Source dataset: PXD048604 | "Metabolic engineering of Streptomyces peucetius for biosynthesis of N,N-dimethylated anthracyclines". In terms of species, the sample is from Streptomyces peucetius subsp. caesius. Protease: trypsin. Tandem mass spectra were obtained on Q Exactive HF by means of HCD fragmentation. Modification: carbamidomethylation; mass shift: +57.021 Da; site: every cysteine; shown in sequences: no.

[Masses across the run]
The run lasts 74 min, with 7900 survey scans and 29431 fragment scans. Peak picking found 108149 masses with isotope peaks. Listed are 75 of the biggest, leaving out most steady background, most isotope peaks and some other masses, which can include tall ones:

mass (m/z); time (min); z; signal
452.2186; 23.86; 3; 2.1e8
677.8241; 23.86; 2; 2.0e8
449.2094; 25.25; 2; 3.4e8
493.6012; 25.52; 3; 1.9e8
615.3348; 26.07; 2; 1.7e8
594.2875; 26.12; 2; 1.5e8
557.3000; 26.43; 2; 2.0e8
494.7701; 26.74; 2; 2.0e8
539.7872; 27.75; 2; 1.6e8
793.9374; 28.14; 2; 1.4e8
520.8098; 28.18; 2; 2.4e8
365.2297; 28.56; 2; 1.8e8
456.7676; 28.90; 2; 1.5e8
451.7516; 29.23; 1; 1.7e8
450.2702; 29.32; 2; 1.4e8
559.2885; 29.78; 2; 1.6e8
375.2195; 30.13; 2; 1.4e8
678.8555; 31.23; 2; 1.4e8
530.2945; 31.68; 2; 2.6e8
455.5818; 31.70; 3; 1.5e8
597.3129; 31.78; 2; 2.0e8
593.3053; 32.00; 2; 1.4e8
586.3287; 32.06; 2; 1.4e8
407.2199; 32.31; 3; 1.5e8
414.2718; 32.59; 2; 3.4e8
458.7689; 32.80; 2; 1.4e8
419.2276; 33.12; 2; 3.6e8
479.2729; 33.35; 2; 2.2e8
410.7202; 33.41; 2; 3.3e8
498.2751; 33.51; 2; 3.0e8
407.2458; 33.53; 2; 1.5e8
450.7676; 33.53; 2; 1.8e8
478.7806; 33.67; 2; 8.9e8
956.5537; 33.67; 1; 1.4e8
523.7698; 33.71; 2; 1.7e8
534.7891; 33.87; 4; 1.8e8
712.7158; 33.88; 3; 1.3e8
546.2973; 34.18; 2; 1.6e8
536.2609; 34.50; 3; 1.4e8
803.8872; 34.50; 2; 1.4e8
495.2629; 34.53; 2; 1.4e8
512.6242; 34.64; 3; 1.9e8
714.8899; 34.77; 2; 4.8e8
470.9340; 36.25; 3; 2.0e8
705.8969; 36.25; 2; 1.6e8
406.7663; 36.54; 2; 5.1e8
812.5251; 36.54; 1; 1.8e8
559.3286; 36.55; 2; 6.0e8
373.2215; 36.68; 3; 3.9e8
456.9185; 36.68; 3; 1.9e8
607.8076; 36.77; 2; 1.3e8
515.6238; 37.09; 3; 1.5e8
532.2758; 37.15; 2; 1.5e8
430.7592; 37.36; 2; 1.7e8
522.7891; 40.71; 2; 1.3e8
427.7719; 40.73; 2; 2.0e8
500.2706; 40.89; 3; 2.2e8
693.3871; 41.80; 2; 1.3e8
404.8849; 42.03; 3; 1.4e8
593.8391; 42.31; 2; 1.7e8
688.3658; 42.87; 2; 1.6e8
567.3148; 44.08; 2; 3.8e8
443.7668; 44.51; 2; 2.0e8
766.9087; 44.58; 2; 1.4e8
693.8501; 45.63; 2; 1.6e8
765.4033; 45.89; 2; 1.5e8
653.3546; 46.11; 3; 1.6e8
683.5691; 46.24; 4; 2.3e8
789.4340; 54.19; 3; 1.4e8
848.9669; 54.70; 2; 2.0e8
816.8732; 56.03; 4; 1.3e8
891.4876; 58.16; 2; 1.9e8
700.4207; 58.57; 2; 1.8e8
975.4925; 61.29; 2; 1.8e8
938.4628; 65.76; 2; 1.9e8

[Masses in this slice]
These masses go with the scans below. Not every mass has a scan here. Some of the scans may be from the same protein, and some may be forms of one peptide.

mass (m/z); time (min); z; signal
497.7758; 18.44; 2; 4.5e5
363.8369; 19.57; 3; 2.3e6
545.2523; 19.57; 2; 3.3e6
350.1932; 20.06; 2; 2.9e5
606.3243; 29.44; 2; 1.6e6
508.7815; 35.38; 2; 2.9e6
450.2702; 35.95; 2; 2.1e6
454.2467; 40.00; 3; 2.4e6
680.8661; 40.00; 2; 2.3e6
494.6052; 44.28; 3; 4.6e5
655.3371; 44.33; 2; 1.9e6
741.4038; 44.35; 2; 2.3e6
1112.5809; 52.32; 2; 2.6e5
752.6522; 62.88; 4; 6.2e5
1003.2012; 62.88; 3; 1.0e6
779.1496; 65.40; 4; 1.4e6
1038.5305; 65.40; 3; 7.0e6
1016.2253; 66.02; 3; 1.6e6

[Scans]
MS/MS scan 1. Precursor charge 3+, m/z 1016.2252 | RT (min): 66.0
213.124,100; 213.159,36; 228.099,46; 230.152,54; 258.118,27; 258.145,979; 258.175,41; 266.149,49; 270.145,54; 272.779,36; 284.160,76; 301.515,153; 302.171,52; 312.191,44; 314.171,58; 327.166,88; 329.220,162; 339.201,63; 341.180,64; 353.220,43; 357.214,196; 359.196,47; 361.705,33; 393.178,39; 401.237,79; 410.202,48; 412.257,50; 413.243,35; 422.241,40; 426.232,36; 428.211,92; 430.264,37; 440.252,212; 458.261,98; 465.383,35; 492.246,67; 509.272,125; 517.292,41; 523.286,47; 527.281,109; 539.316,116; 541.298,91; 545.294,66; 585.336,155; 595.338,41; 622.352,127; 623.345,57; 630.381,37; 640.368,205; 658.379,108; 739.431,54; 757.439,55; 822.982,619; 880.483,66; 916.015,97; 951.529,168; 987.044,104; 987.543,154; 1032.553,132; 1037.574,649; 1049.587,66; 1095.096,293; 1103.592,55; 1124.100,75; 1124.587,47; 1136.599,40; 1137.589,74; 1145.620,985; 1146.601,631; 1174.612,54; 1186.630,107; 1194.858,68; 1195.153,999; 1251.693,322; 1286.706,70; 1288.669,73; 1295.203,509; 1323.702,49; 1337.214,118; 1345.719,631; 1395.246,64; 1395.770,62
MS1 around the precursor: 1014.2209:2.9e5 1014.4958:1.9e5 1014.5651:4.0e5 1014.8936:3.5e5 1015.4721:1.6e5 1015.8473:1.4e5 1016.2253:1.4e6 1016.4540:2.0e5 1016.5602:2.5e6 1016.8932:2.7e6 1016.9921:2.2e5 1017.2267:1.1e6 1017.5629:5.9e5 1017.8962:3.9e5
First choice: SGLVTSLVTDTAAADLLLNAAPNPRPALER, probability 99%
Annotated peaks: 1195.15 is y23^2; 1145.62 is b12; 258.15 is b3; 1037.57 is y20^2; 1345.72 is y26^2; 822.98 is y15^2; 1295.20 is y25^2; 1251.69 is y24^2; 1095.10 is y21^2; 440.25 is b5-H2O; 640.37 is b7-H2O; 357.21 is b4; 951.53 is y18^2; 329.22 is a4; 585.34 is y5; 987.54 is y19^2 M+1; 1032.55 is y9-NH3; 1337.21 is y26-NH3^2; 527.28 is b6-H2O; 658.38 is b7; 1186.63 is y23-NH3^2; 987.04 is y19^2; 458.26 is b5; 916.02 is y17^2; 401.24 is LVTS internal; 284.16 is TSL-H2O internal; 1288.67 is y12-NH3; 1286.71 is y25-NH3^2; 1049.59 is y9; 880.48 is y16^2; 545.29 is b6; 1395.25 is y27^2; 339.20 is b4-H2O; 314.17 is ALE internal; 1103.59 is y10-NH3; 757.44 is b8; 230.15 is a3; 739.43 is b8-H2O; 302.17 is TSL internal; 412.26 is LLNA internal; 1136.60 is y22-H2O^2; 430.26 is a5; 630.38 is a7; 213.16 is LV internal; 413.24 is ADLL internal

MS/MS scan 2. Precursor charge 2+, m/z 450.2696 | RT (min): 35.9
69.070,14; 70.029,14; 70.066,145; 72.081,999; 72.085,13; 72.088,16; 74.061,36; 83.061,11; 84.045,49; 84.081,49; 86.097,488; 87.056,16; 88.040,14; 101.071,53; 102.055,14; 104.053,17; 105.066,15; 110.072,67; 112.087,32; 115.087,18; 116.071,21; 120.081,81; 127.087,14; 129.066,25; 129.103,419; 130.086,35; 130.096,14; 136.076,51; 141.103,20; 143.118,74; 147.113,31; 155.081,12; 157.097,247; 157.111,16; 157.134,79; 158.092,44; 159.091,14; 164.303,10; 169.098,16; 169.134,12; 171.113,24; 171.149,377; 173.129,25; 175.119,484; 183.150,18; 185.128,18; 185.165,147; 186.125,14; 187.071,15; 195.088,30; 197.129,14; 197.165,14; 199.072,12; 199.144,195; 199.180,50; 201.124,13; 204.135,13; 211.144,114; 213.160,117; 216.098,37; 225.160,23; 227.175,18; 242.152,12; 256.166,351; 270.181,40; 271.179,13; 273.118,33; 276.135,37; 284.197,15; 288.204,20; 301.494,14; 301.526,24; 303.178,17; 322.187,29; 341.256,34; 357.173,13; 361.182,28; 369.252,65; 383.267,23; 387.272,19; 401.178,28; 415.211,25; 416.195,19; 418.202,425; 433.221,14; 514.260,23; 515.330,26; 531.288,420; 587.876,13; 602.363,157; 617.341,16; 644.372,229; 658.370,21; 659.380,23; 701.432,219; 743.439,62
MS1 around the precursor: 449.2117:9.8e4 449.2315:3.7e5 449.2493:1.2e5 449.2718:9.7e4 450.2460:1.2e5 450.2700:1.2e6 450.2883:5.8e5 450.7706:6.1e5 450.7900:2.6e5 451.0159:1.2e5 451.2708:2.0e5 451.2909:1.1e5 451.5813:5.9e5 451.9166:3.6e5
First choice: GVVLIGADR, probability 99%
From: UDP-N-acetylmuramoylalanine--D-glutamate ligase (murD, A0ABY6I700)
Annotated peaks: 72.08 is V immonium; 86.10 is L/I immonium; 175.12 is y1; 418.20 is y4; 531.29 is y5; 129.10 is a2; 256.17 is b3; 157.10 is b2; 644.37 is y6; 185.17 is VL-CO internal; 213.16 is VL internal; 143.12 is IG-CO internal; 369.25 is b4; 743.44 is y7; 101.07 is GA-CO internal; 199.18 is LI-CO internal; 158.09 is y1-NH3; 341.26 is a4; 273.12 is y2-NH3; 112.09 is R-NH3 immonium; 361.18 is y3; 401.18 is y4-NH3; 129.07 is GA internal; 171.11 is IG internal; 514.26 is y5-NH3; 383.27 is VLIG internal; 227.18 is LI internal; 284.20 is LIG internal; 187.07 is AD internal; 88.04 is D immonium; 242.15 is IGA internal
Likely co-fragmented peptide: VVVSQLVR/2 at m/z 450.29, with 199.14 is b2; 387.27 is y3; 515.33 is y4; 602.36 is y5; 701.43 is y6

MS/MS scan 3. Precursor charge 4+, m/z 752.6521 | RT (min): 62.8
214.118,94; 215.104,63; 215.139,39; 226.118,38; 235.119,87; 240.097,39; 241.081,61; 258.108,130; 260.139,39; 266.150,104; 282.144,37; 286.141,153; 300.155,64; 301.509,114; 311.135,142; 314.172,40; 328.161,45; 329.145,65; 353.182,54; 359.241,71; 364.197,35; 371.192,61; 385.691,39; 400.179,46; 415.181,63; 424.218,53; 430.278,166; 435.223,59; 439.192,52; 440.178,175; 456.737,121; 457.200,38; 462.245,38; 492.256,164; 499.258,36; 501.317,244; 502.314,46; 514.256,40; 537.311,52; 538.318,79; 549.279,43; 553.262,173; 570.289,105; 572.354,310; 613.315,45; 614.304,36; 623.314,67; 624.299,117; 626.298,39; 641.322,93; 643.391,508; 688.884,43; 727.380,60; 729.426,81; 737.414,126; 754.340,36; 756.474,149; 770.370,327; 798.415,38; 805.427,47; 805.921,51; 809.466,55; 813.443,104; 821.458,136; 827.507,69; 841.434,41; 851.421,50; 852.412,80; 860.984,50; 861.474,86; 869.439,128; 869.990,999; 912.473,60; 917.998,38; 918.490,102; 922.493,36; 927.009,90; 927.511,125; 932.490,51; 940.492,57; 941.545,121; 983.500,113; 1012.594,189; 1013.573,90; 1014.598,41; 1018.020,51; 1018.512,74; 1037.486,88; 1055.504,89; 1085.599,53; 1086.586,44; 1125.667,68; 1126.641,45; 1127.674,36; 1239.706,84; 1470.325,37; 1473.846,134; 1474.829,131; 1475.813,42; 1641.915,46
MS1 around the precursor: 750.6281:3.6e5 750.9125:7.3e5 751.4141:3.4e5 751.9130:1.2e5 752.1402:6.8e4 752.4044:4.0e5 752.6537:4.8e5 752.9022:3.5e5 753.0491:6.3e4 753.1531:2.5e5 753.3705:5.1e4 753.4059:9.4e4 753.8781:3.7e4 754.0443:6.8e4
First choice: QAQELAEVADVNPPAPHNIANALAAAALAR picked at isotope +1, probability 80%; or QAQELAEVADVDPPAPHNIANALAAAALAR, probability 10%
More than one peptide fits the precursor and some of the fragments.
Annotated peaks for the leading candidate: 869.99 is y18^2; 643.39 is y7; 770.37 is b7; 572.35 is y6; 501.32 is y5; 1012.59 is y11; 440.18 is b4-NH3; 553.26 is b5-NH3; 430.28 is y4; 286.14 is VAD internal; 756.47 is y8; 311.14 is b3-NH3; 821.46 is y17^2; 1473.85 is y15; 258.11 is QE internal; 869.44 is b8; 737.41 is y15^2; 927.51 is y19^2 M+1; 941.55 is y10; 624.30 is b6-NH3; 570.29 is b5; 266.15 is PPA internal; 918.49 is y19-NH3^2; 214.12 is VN internal; 641.32 is b6; 927.01 is y19^2; 1055.50 is b10; 1037.49 is b10-H2O; 235.12 is PH internal; 861.47 is y18-NH3^2; 1239.71 is y13; 852.41 is b8-NH3; 359.24 is y3; 827.51 is y9; 1125.67 is y12; 623.31 is b6-H2O; 329.15 is AQE internal; 300.16 is AEV internal; 415.18 is EVAD internal; 215.10 is DV internal; 371.19 is QEL internal; 912.47 is a9; 940.49 is b9; 353.18 is QEL-H2O internal; 439.19 is b4-H2O; 851.42 is b8-H2O; 1641.92 is y17; 328.16 is b3; 688.88 is y14^2; 314.17 is ELA internal; 240.10 is QE-H2O internal; 462.25 is PHNI internal; 457.20 is b4; 282.14 is AEV-H2O internal; 614.30 is PPAPHN internal

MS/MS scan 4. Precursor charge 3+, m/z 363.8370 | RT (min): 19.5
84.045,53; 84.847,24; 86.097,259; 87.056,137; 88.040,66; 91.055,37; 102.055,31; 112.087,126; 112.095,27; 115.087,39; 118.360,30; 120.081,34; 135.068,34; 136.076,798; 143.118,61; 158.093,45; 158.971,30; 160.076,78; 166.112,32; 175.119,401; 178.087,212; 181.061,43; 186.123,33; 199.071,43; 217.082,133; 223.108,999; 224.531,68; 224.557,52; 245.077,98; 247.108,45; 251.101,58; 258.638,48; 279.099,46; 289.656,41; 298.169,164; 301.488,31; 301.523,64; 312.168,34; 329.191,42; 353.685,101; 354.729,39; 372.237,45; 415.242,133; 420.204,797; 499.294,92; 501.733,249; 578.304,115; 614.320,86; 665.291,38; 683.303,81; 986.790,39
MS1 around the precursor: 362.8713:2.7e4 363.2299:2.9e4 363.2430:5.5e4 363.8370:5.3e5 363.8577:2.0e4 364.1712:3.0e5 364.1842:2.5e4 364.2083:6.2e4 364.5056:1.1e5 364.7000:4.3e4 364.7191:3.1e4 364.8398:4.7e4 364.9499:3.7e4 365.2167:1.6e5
First choice: SYDEYTRR, probability 98%
Annotated peaks: 223.11 is a2; 136.08 is Y immonium; 420.20 is y6^2; 175.12 is y1; 501.73 is y7^2; 298.17 is y4^2; 217.08 is DE-CO internal; 415.24 is y3-NH3; 112.09 is R-NH3 immonium; 578.30 is y4-NH3; 353.69 is y5-H2O^2; 245.08 is DE internal; 88.04 is D immonium; 251.10 is b2; 84.05 is E-H2O immonium; 279.10 is YD internal; 158.09 is y1-NH3; 289.66 is y4-NH3^2; 166.11 is y2^2; 102.06 is E immonium

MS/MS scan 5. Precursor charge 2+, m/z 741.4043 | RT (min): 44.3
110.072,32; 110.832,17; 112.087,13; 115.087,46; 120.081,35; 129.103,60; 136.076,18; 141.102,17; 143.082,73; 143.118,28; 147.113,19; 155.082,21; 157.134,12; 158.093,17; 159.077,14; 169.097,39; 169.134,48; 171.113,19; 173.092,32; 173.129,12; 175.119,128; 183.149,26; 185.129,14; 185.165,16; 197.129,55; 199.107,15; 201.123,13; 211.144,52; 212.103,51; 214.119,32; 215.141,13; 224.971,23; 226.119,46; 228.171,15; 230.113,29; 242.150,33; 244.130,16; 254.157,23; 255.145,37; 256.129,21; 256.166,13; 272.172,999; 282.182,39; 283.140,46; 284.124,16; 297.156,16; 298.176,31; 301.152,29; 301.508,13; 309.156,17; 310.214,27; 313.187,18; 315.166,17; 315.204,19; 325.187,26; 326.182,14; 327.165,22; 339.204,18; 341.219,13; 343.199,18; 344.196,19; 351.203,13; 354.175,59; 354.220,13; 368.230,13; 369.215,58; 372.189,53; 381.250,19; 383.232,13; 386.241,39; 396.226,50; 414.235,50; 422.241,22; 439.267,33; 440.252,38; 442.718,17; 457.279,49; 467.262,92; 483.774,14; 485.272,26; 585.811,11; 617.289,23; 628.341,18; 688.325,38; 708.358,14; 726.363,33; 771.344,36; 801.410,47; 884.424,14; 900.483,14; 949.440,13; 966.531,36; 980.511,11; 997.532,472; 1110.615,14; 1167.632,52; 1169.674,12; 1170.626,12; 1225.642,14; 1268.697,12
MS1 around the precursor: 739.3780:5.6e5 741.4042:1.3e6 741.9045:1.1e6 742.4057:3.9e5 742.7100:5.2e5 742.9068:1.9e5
First choice: AAATGLPVLATEDPR, probability 99%
Annotated peaks: 272.17 is y2; 997.53 is y9; 175.12 is y1; 467.26 is b6-H2O; 143.08 is b2; 354.18 is b5-H2O; 369.22 is TGLP internal; 197.13 is PV internal; 372.19 is b5; 211.14 is LP internal; 1167.63 is y11; 212.10 is ATG-H2O internal; 457.28 is a6; 169.13 is PV-CO internal; 801.41 is y7; 115.09 is a2; 226.12 is AAT-H2O internal; 688.33 is y6; 255.15 is y2-NH3; 214.12 is b3; 173.09 is AT internal; 301.15 is AATG internal; 230.11 is ATG internal; 143.12 is GL-CO internal; 310.21 is LPV internal; 485.27 is b6; 183.15 is LP-CO internal; 617.29 is y5; 155.08 is AT-H2O internal; 344.20 is a5; 381.25 is PVLA internal; 171.11 is GL internal; 343.20 is ATGL internal; 158.09 is y1-NH3; 315.17 is b4; 244.13 is AAT internal; 297.16 is b4-H2O; 185.13 is LA internal; 1110.62 is y10; 159.08 is TG internal; 900.48 is y8; 112.09 is R-NH3 immonium; 157.13 is LA-CO internal; 980.51 is y9-NH3

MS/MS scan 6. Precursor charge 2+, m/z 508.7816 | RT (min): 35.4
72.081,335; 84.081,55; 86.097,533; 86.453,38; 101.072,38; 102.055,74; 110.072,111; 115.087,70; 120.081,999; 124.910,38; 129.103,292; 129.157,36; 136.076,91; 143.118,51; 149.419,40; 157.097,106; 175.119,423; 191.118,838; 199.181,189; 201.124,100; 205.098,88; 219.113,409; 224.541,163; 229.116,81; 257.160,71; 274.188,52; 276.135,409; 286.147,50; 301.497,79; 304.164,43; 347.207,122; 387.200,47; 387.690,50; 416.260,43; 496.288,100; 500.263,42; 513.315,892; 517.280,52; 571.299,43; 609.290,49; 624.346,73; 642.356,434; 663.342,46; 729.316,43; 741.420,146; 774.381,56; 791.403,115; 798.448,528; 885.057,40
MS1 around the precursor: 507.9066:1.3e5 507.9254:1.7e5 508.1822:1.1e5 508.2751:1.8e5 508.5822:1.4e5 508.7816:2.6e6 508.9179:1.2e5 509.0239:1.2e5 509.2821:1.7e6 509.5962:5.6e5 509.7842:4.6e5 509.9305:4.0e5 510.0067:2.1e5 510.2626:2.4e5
First choice: AFGVEPAAVR, probability 99%
From: UDP-N-acetylmuramoylalanine--D-glutamate ligase (murD, A0ABY6I700)
Annotated peaks: 120.08 is F immonium; 513.32 is y5; 191.12 is a2; 798.45 is y8; 642.36 is y6; 175.12 is y1; 219.11 is b2; 276.14 is b3; 72.08 is V immonium; 129.10 is GV-CO internal; 741.42 is y7; 157.10 is GV internal; 496.29 is y5-NH3; 205.10 is FG internal; 102.06 is E immonium; 624.35 is y6-H2O; 257.16 is y5^2; 274.19 is y2; 416.26 is y4; 304.16 is FGV internal; 500.26 is parent-NH3^2

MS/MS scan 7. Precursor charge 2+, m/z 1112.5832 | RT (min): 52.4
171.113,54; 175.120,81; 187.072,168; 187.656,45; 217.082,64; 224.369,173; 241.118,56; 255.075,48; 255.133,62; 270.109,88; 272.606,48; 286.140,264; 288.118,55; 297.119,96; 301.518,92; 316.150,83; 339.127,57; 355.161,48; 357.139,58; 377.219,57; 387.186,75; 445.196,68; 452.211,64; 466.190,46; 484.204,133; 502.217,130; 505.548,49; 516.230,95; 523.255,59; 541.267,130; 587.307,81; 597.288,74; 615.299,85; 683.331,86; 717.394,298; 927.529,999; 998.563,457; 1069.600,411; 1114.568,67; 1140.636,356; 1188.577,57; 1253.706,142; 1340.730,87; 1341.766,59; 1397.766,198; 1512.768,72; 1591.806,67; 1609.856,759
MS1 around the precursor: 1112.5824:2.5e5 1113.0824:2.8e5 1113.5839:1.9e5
First choice: DAVTDLPDGSLAAAPLPTAATTR, probability 99%
Annotated peaks: 927.53 is y9; 1609.86 is y17; 998.56 is y10; 1069.60 is y11; 1140.64 is y12; 717.39 is y7; 286.14 is b3; 1397.77 is y15; 187.07 is b2; 1253.71 is y13; 484.20 is b5-H2O; 502.22 is b5; 270.11 is PDG internal; 1340.73 is y14; 615.30 is b6; 316.15 is VTD internal; 587.31 is a6; 175.12 is y1; 387.19 is b4; 597.29 is b6-H2O; 217.08 is TD internal; 357.14 is PDGS internal; 377.22 is y3; 171.11 is AV internal

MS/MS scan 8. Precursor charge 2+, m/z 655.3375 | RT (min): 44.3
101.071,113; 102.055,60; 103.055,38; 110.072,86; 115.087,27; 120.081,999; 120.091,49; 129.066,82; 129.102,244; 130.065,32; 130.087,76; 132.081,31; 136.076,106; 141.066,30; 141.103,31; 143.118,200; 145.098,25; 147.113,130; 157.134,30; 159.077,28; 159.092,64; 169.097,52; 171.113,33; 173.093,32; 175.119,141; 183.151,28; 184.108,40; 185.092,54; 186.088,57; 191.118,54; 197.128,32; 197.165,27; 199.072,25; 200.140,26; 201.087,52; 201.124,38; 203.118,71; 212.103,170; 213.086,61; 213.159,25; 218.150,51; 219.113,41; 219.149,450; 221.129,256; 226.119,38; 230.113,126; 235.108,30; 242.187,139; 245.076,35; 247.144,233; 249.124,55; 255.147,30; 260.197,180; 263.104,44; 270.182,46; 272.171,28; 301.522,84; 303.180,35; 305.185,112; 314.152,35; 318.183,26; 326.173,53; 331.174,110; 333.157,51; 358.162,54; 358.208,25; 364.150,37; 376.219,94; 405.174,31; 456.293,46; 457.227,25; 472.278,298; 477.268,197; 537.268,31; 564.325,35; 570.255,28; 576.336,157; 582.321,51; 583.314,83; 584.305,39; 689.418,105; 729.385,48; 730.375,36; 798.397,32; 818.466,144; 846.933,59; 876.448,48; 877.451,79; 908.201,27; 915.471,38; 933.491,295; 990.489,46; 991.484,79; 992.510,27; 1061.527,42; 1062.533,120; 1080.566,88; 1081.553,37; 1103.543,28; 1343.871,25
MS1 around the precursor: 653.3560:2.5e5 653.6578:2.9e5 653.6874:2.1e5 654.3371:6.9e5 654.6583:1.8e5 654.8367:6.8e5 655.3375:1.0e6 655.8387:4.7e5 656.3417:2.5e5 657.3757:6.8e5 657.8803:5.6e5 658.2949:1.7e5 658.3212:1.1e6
First choice: GATFDELVTASAK, probability 99%
From: UDP-N-acetylmuramoylalanine--D-glutamate ligase (murD, A0ABY6I700)
Annotated peaks: 120.08 is F immonium; 933.49 is y9; 129.10 is y1-H2O; 477.27 is y5; 212.10 is b3-H2O; 576.34 is y6; 818.47 is y8; 147.11 is y1; 230.11 is b3; 101.07 is a2; 305.19 is y3; 689.42 is y7; 376.22 is y4; 1080.57 is y10; 129.07 is b2; 130.09 is y1-NH3; 102.06 is E immonium; 358.16 is DEL internal; 218.15 is y2; 915.47 is y9-H2O; 201.12 is y2-NH3; 364.15 is TFD internal; 200.14 is y2-H2O; 358.21 is y4-H2O; 457.23 is DELV internal

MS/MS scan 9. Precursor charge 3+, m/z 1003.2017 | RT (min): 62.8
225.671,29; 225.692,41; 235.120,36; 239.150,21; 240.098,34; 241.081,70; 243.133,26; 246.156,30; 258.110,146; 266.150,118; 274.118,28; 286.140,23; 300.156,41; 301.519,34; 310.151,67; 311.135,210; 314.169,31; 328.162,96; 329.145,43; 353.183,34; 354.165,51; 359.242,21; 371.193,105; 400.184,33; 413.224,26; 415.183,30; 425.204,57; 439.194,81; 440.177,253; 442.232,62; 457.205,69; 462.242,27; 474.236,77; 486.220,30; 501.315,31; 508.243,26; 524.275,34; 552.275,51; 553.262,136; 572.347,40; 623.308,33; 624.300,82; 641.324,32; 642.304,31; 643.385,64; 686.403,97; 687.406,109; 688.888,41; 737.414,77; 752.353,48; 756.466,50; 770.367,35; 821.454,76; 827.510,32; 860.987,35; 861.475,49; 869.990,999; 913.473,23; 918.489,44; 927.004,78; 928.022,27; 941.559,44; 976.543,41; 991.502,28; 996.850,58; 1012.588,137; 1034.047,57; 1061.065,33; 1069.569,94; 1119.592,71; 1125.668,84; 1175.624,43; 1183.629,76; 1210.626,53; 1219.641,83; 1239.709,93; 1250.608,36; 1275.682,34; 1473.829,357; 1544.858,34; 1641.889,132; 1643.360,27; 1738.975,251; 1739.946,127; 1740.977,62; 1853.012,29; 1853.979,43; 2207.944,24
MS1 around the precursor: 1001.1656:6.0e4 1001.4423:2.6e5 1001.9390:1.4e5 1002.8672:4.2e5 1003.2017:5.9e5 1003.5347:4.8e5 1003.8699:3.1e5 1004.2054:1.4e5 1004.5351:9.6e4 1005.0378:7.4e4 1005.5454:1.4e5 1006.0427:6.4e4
First choice: QAQELAEVADVNPPAPHNIANALAAAALAR picked at isotope +1, probability 90%
Annotated peaks: 869.99 is y18^2; 1473.83 is y15; 440.18 is b4-NH3; 1738.98 is y18; 311.14 is b3-NH3; 258.11 is QE internal; 1012.59 is y11; 553.26 is b5-NH3; 1641.89 is y17; 266.15 is PPA internal; 371.19 is QEL internal; 328.16 is b3; 1069.57 is y22^2; 1239.71 is y13; 1125.67 is y12; 624.30 is b6-NH3; 439.19 is b4-H2O; 927.00 is y19^2; 737.41 is y15^2; 821.45 is y17^2; 1183.63 is y24^2; 457.21 is b4; 310.15 is b3-H2O; 643.39 is y7; 996.85 is parent-H2O^3; 1034.05 is y21^2; 1210.63 is y25-NH3^2; 552.28 is b5-H2O; 756.47 is y8; 861.48 is y18-NH3^2; 752.35 is b7-H2O; 918.49 is y19-NH3^2; 941.56 is y10; 329.15 is AQE internal; 688.89 is y14^2; 976.54 is y20^2; 300.16 is AEV internal; 572.35 is y6; 1250.61 is b12-H2O; 235.12 is PH internal; 770.37 is b7; 1275.68 is y26^2; 1544.86 is y16; 353.18 is QEL-H2O internal; 240.10 is QE-H2O internal; 400.18 is ADVN internal; 1061.07 is y22-NH3^2; 623.31 is b6-H2O; 641.32 is b6; 827.51 is y9; 314.17 is ELA internal; 501.32 is y5; 246.16 is y2; 415.18 is EVAD internal; 1853.01 is y19; 462.24 is PHNI internal; 243.13 is EL internal; 286.14 is VAD internal; 359.24 is y3

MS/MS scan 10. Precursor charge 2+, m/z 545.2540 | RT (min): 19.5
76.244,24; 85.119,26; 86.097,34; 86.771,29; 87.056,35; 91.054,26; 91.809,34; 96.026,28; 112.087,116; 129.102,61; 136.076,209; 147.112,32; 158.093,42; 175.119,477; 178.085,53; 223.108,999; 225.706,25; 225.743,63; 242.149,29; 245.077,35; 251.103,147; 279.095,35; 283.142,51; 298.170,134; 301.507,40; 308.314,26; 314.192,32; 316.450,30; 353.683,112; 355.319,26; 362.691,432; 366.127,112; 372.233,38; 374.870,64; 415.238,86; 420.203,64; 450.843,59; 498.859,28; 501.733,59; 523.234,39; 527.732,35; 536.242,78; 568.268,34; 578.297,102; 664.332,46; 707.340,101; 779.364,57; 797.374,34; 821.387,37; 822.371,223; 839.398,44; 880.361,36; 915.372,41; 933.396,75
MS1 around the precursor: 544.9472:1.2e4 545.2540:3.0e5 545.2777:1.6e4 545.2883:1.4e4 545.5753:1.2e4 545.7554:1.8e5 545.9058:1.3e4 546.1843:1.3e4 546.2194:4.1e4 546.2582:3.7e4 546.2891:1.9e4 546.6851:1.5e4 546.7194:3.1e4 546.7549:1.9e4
Same neutral mass as scan 4, in a different charge state and at about the same time. Recurring here: that scan's b2, y1, y4^2, y6^2 and y7^2.
First choice: SYDEYTRR, probability 98%
Annotated peaks: 223.11 is a2; 175.12 is y1; 362.69 is y5^2; 822.37 is y6-NH3; 136.08 is Y immonium; 251.10 is b2; 298.17 is y4^2; 112.09 is R-NH3 immonium; 366.13 is b3; 353.68 is y5-H2O^2; 578.30 is y4-NH3; 707.34 is y5-NH3; 415.24 is y3-NH3; 536.24 is parent-H2O^2; 420.20 is y6^2; 501.73 is y7^2; 839.40 is y6; 158.09 is y1-NH3; 915.37 is b7; 821.39 is y6-H2O; 245.08 is DE internal; 279.10 is YD internal; 314.19 is y2-NH3

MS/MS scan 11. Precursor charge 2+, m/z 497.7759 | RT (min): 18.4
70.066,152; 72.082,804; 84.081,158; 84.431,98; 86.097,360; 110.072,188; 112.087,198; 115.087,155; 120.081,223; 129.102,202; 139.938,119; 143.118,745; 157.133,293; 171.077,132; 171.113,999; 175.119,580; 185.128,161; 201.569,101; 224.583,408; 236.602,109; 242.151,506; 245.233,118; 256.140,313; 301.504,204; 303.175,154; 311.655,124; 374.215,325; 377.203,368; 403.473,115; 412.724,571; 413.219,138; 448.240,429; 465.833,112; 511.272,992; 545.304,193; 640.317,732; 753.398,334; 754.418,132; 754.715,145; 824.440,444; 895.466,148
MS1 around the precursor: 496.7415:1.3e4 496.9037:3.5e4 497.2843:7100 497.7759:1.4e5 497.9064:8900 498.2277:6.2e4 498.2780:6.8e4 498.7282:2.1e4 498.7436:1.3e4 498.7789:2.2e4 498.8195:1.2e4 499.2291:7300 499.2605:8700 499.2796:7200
First choice: VAALEHAQR, probability 99%
Annotated peaks: 171.11 is b2; 511.27 is y4; 72.08 is V immonium; 143.12 is a2; 640.32 is y5; 175.12 is y1; 412.72 is y7^2; 242.15 is b3; 824.44 is y7; 448.24 is y8^2; 377.20 is y6^2; 86.10 is L/I immonium; 753.40 is y6; 374.22 is y3; 256.14 is y4^2; 157.13 is AL-CO internal; 112.09 is R-NH3 immonium; 110.07 is H immonium; 185.13 is AL internal; 303.18 is y2; 895.47 is y8; 311.66 is y5-H2O^2

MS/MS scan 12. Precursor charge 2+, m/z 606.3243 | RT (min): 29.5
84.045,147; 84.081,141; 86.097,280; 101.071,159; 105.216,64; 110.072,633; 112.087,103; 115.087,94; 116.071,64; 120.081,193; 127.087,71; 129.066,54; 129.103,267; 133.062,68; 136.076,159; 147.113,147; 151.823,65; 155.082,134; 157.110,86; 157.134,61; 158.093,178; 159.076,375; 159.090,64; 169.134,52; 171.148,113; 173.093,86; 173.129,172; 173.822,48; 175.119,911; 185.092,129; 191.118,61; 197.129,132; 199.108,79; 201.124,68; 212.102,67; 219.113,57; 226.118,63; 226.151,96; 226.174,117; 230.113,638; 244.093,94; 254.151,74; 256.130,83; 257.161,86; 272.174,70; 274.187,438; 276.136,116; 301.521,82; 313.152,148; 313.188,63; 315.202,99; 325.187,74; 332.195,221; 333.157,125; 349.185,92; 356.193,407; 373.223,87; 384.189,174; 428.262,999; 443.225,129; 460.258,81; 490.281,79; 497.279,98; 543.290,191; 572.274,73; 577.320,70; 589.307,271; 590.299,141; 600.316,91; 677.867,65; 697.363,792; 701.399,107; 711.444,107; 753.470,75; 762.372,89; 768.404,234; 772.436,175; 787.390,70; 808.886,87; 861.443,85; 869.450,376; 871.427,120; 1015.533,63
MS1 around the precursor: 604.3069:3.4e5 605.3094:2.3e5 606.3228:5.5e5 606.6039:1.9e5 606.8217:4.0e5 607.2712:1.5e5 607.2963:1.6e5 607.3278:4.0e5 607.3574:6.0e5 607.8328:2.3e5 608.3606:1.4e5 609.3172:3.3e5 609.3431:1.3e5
First choice: TGALTAPGN[Deamidated]GPVR, probability 99%
Annotated peaks: 428.26 is y4; 175.12 is y1; 697.36 is y7; 230.11 is b3; 274.19 is y2; 869.45 is y9; 159.08 is b2; 86.10 is L/I immonium; 768.40 is y8; 543.29 is y5; 158.09 is y1-NH3; 101.07 is GA-CO internal; 155.08 is PG internal; 197.13 is PV internal; 112.09 is R-NH3 immonium; 349.19 is y7^2; 600.32 is y6; 173.09 is TA internal; 257.16 is y2-NH3; 157.11 is y1-H2O; 325.19 is b4-H2O; 254.15 is GPV internal; 127.09 is PG-CO internal; 212.10 is b3-H2O; 226.12 is APG internal; 129.07 is GA internal; 169.13 is PV-CO internal

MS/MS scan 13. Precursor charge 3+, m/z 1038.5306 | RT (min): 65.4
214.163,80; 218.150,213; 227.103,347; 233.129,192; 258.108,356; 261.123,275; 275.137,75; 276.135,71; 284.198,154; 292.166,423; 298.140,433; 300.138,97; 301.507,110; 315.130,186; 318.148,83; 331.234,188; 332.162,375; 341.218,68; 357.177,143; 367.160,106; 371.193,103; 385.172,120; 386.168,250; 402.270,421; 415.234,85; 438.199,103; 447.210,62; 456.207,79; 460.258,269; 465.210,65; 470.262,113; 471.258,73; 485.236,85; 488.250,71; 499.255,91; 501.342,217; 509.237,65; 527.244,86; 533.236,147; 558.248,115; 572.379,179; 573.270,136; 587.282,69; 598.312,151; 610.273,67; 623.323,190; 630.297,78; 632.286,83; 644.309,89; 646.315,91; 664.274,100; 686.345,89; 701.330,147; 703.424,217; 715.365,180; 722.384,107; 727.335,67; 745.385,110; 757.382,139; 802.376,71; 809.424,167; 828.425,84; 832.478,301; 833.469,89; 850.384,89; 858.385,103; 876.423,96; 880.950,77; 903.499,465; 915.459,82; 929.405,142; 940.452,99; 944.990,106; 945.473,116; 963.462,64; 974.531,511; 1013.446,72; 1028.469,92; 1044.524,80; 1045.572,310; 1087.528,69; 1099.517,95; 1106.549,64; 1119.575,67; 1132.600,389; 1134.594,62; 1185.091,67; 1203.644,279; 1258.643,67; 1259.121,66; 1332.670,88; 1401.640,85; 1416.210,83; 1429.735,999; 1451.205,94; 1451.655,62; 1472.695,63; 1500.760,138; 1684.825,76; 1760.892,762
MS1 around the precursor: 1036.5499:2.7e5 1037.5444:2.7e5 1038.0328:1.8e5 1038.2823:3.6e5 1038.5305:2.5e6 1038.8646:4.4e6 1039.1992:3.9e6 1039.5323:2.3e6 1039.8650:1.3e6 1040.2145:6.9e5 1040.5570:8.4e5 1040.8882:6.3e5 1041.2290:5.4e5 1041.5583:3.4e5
First choice: IVAGEQFMSVYKPYAPEASAAAEMAVALAK, probability 99%
Annotated peaks: 1429.74 is y15; 1760.89 is y18; 974.53 is y10; 903.50 is y9; 298.14 is APE internal; 292.17 is YK internal; 402.27 is y4; 1132.60 is y12; 332.16 is PYA internal; 258.11 is EQ internal; 227.10 is PE internal; 1045.57 is y11; 1203.64 is y13; 261.12 is PY internal; 460.26 is KPYA internal; 386.17 is AGEQ internal; 501.34 is y5; 703.42 is y7; 218.15 is y2; 233.13 is PY-CO internal; 331.23 is y3; 315.13 is GEQ internal; 715.37 is y15^2; 572.38 is y6; 284.20 is b3; 598.31 is b6; 357.18 is VAGE internal; 1500.76 is y16; 385.17 is PEAS internal; 470.26 is b5; 745.39 is b7; 944.99 is y19^2; 300.14 is MSV-H2O internal; 876.42 is b8; 1451.21 is y28^2; 1332.67 is y14; 527.24 is PEASAA internal; 318.15 is MSV internal; 1044.52 is b10-H2O; 456.21 is PEASA internal; 880.95 is y18^2; 1684.83 is b15; 276.14 is QF internal; 341.22 is b4; 1119.58 is y22^2; 1185.09 is y23^2; 1258.64 is y24^2; 963.46 is b9

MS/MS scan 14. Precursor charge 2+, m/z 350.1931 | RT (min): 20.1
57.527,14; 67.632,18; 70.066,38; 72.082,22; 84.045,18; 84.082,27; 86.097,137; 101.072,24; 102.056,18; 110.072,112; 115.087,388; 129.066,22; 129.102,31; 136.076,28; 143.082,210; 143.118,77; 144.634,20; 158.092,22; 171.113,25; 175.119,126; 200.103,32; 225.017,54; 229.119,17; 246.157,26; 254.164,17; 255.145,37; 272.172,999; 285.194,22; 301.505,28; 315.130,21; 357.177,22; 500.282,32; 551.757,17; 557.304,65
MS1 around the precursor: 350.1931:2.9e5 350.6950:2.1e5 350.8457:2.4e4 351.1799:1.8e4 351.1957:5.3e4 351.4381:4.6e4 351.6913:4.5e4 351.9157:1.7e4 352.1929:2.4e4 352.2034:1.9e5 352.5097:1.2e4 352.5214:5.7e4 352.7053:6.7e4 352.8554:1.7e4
First choice: AAGLDPR, probability 95%
Annotated peaks: 272.17 is y2; 115.09 is a2; 143.08 is b2; 86.10 is L/I immonium; 175.12 is y1; 143.12 is GL-CO internal; 557.30 is y5; 70.07 is P immonium; 255.15 is y2-NH3; 500.28 is y4; 200.10 is b3; 171.11 is GL internal; 101.07 is AG-CO internal; 158.09 is y1-NH3; 357.18 is AGLD internal; 129.07 is AG internal; 229.12 is LD internal

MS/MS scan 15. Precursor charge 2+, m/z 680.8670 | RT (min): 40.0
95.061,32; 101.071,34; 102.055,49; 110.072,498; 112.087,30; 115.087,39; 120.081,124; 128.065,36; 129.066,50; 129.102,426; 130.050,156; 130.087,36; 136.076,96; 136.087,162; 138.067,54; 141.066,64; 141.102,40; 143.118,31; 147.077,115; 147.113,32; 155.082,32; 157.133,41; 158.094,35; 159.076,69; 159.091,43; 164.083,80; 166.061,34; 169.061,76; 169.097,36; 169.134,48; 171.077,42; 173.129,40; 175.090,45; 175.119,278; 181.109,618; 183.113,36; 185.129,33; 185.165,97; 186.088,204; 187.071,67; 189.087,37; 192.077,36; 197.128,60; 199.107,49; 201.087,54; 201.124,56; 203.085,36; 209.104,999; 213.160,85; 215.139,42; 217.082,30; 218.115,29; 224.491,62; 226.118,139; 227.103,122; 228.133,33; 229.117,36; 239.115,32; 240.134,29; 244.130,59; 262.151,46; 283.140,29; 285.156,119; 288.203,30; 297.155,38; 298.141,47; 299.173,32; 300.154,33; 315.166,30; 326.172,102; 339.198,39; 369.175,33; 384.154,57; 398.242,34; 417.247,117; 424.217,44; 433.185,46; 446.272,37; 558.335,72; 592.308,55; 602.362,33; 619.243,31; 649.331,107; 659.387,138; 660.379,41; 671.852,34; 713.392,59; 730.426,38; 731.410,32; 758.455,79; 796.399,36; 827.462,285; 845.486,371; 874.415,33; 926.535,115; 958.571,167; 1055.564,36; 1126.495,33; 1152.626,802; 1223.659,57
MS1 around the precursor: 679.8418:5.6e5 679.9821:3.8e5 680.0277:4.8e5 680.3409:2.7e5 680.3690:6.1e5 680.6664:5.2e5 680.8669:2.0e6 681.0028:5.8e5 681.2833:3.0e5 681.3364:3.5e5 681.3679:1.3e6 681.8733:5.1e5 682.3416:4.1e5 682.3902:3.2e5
First choice: HAPEVPVVDLER, probability 99%
From: UDP-N-acetylmuramoylalanine--D-glutamate ligase (murD, A0ABY6I700)
Annotated peaks: 209.10 is b2; 1152.63 is y10; 181.11 is a2; 110.07 is H immonium; 827.46 is y7; 175.12 is y1; 227.10 is PE internal; 417.25 is y3; 926.54 is y8; 326.17 is PEV internal; 197.13 is VP internal; 713.39 is y6-NH3; 1223.66 is y11; 201.12 is EV-CO internal; 102.06 is E immonium; 199.11 is PE-CO internal; 169.13 is VP-CO internal; 298.14 is APE internal; 141.10 is AP-CO internal; 229.12 is EV internal; 169.10 is AP internal; 1055.56 is y9; 158.09 is y1-NH3; 671.85 is parent-H2O^2; 112.09 is R-NH3 immonium

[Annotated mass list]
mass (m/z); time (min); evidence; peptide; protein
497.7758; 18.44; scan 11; VAALEHAQR; -
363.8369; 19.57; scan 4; SYDEYTRR; -
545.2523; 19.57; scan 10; SYDEYTRR; -
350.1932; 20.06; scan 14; AAGLDPR; -
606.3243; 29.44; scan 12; TGALTAPGN[Deamidated]GPVR; -
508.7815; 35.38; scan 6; AFGVEPAAVR; murD
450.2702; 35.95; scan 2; GVVLIGADR; murD
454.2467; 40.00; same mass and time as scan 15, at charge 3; HAPEVPVVDLER; murD
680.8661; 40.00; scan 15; HAPEVPVVDLER; murD
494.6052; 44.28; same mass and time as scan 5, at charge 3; AAATGLPVLATEDPR; -
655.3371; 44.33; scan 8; GATFDELVTASAK; murD
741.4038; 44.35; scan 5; AAATGLPVLATEDPR; -
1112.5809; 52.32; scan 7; DAVTDLPDGSLAAAPLPTAATTR; -
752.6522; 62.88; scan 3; QAQELAEVADVNPPAPHNIANALAAAALAR picked at isotope +1 (uncertain); -
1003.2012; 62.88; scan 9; QAQELAEVADVNPPAPHNIANALAAAALAR picked at isotope +1; -
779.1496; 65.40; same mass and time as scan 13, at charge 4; IVAGEQFMSVYKPYAPEASAAAEMAVALAK; -
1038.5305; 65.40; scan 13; IVAGEQFMSVYKPYAPEASAAAEMAVALAK; -
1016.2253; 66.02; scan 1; SGLVTSLVTDTAAADLLLNAAPNPRPALER; -

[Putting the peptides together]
- Scans 2, 6, 8 and 15: 4 peptides of UDP-N-acetylmuramoylalanine--D-glutamate ligase (murD, A0ABY6I700). These scans cover residues 308-317, 373-385, 389-397 and 407-418 of its 475 residues.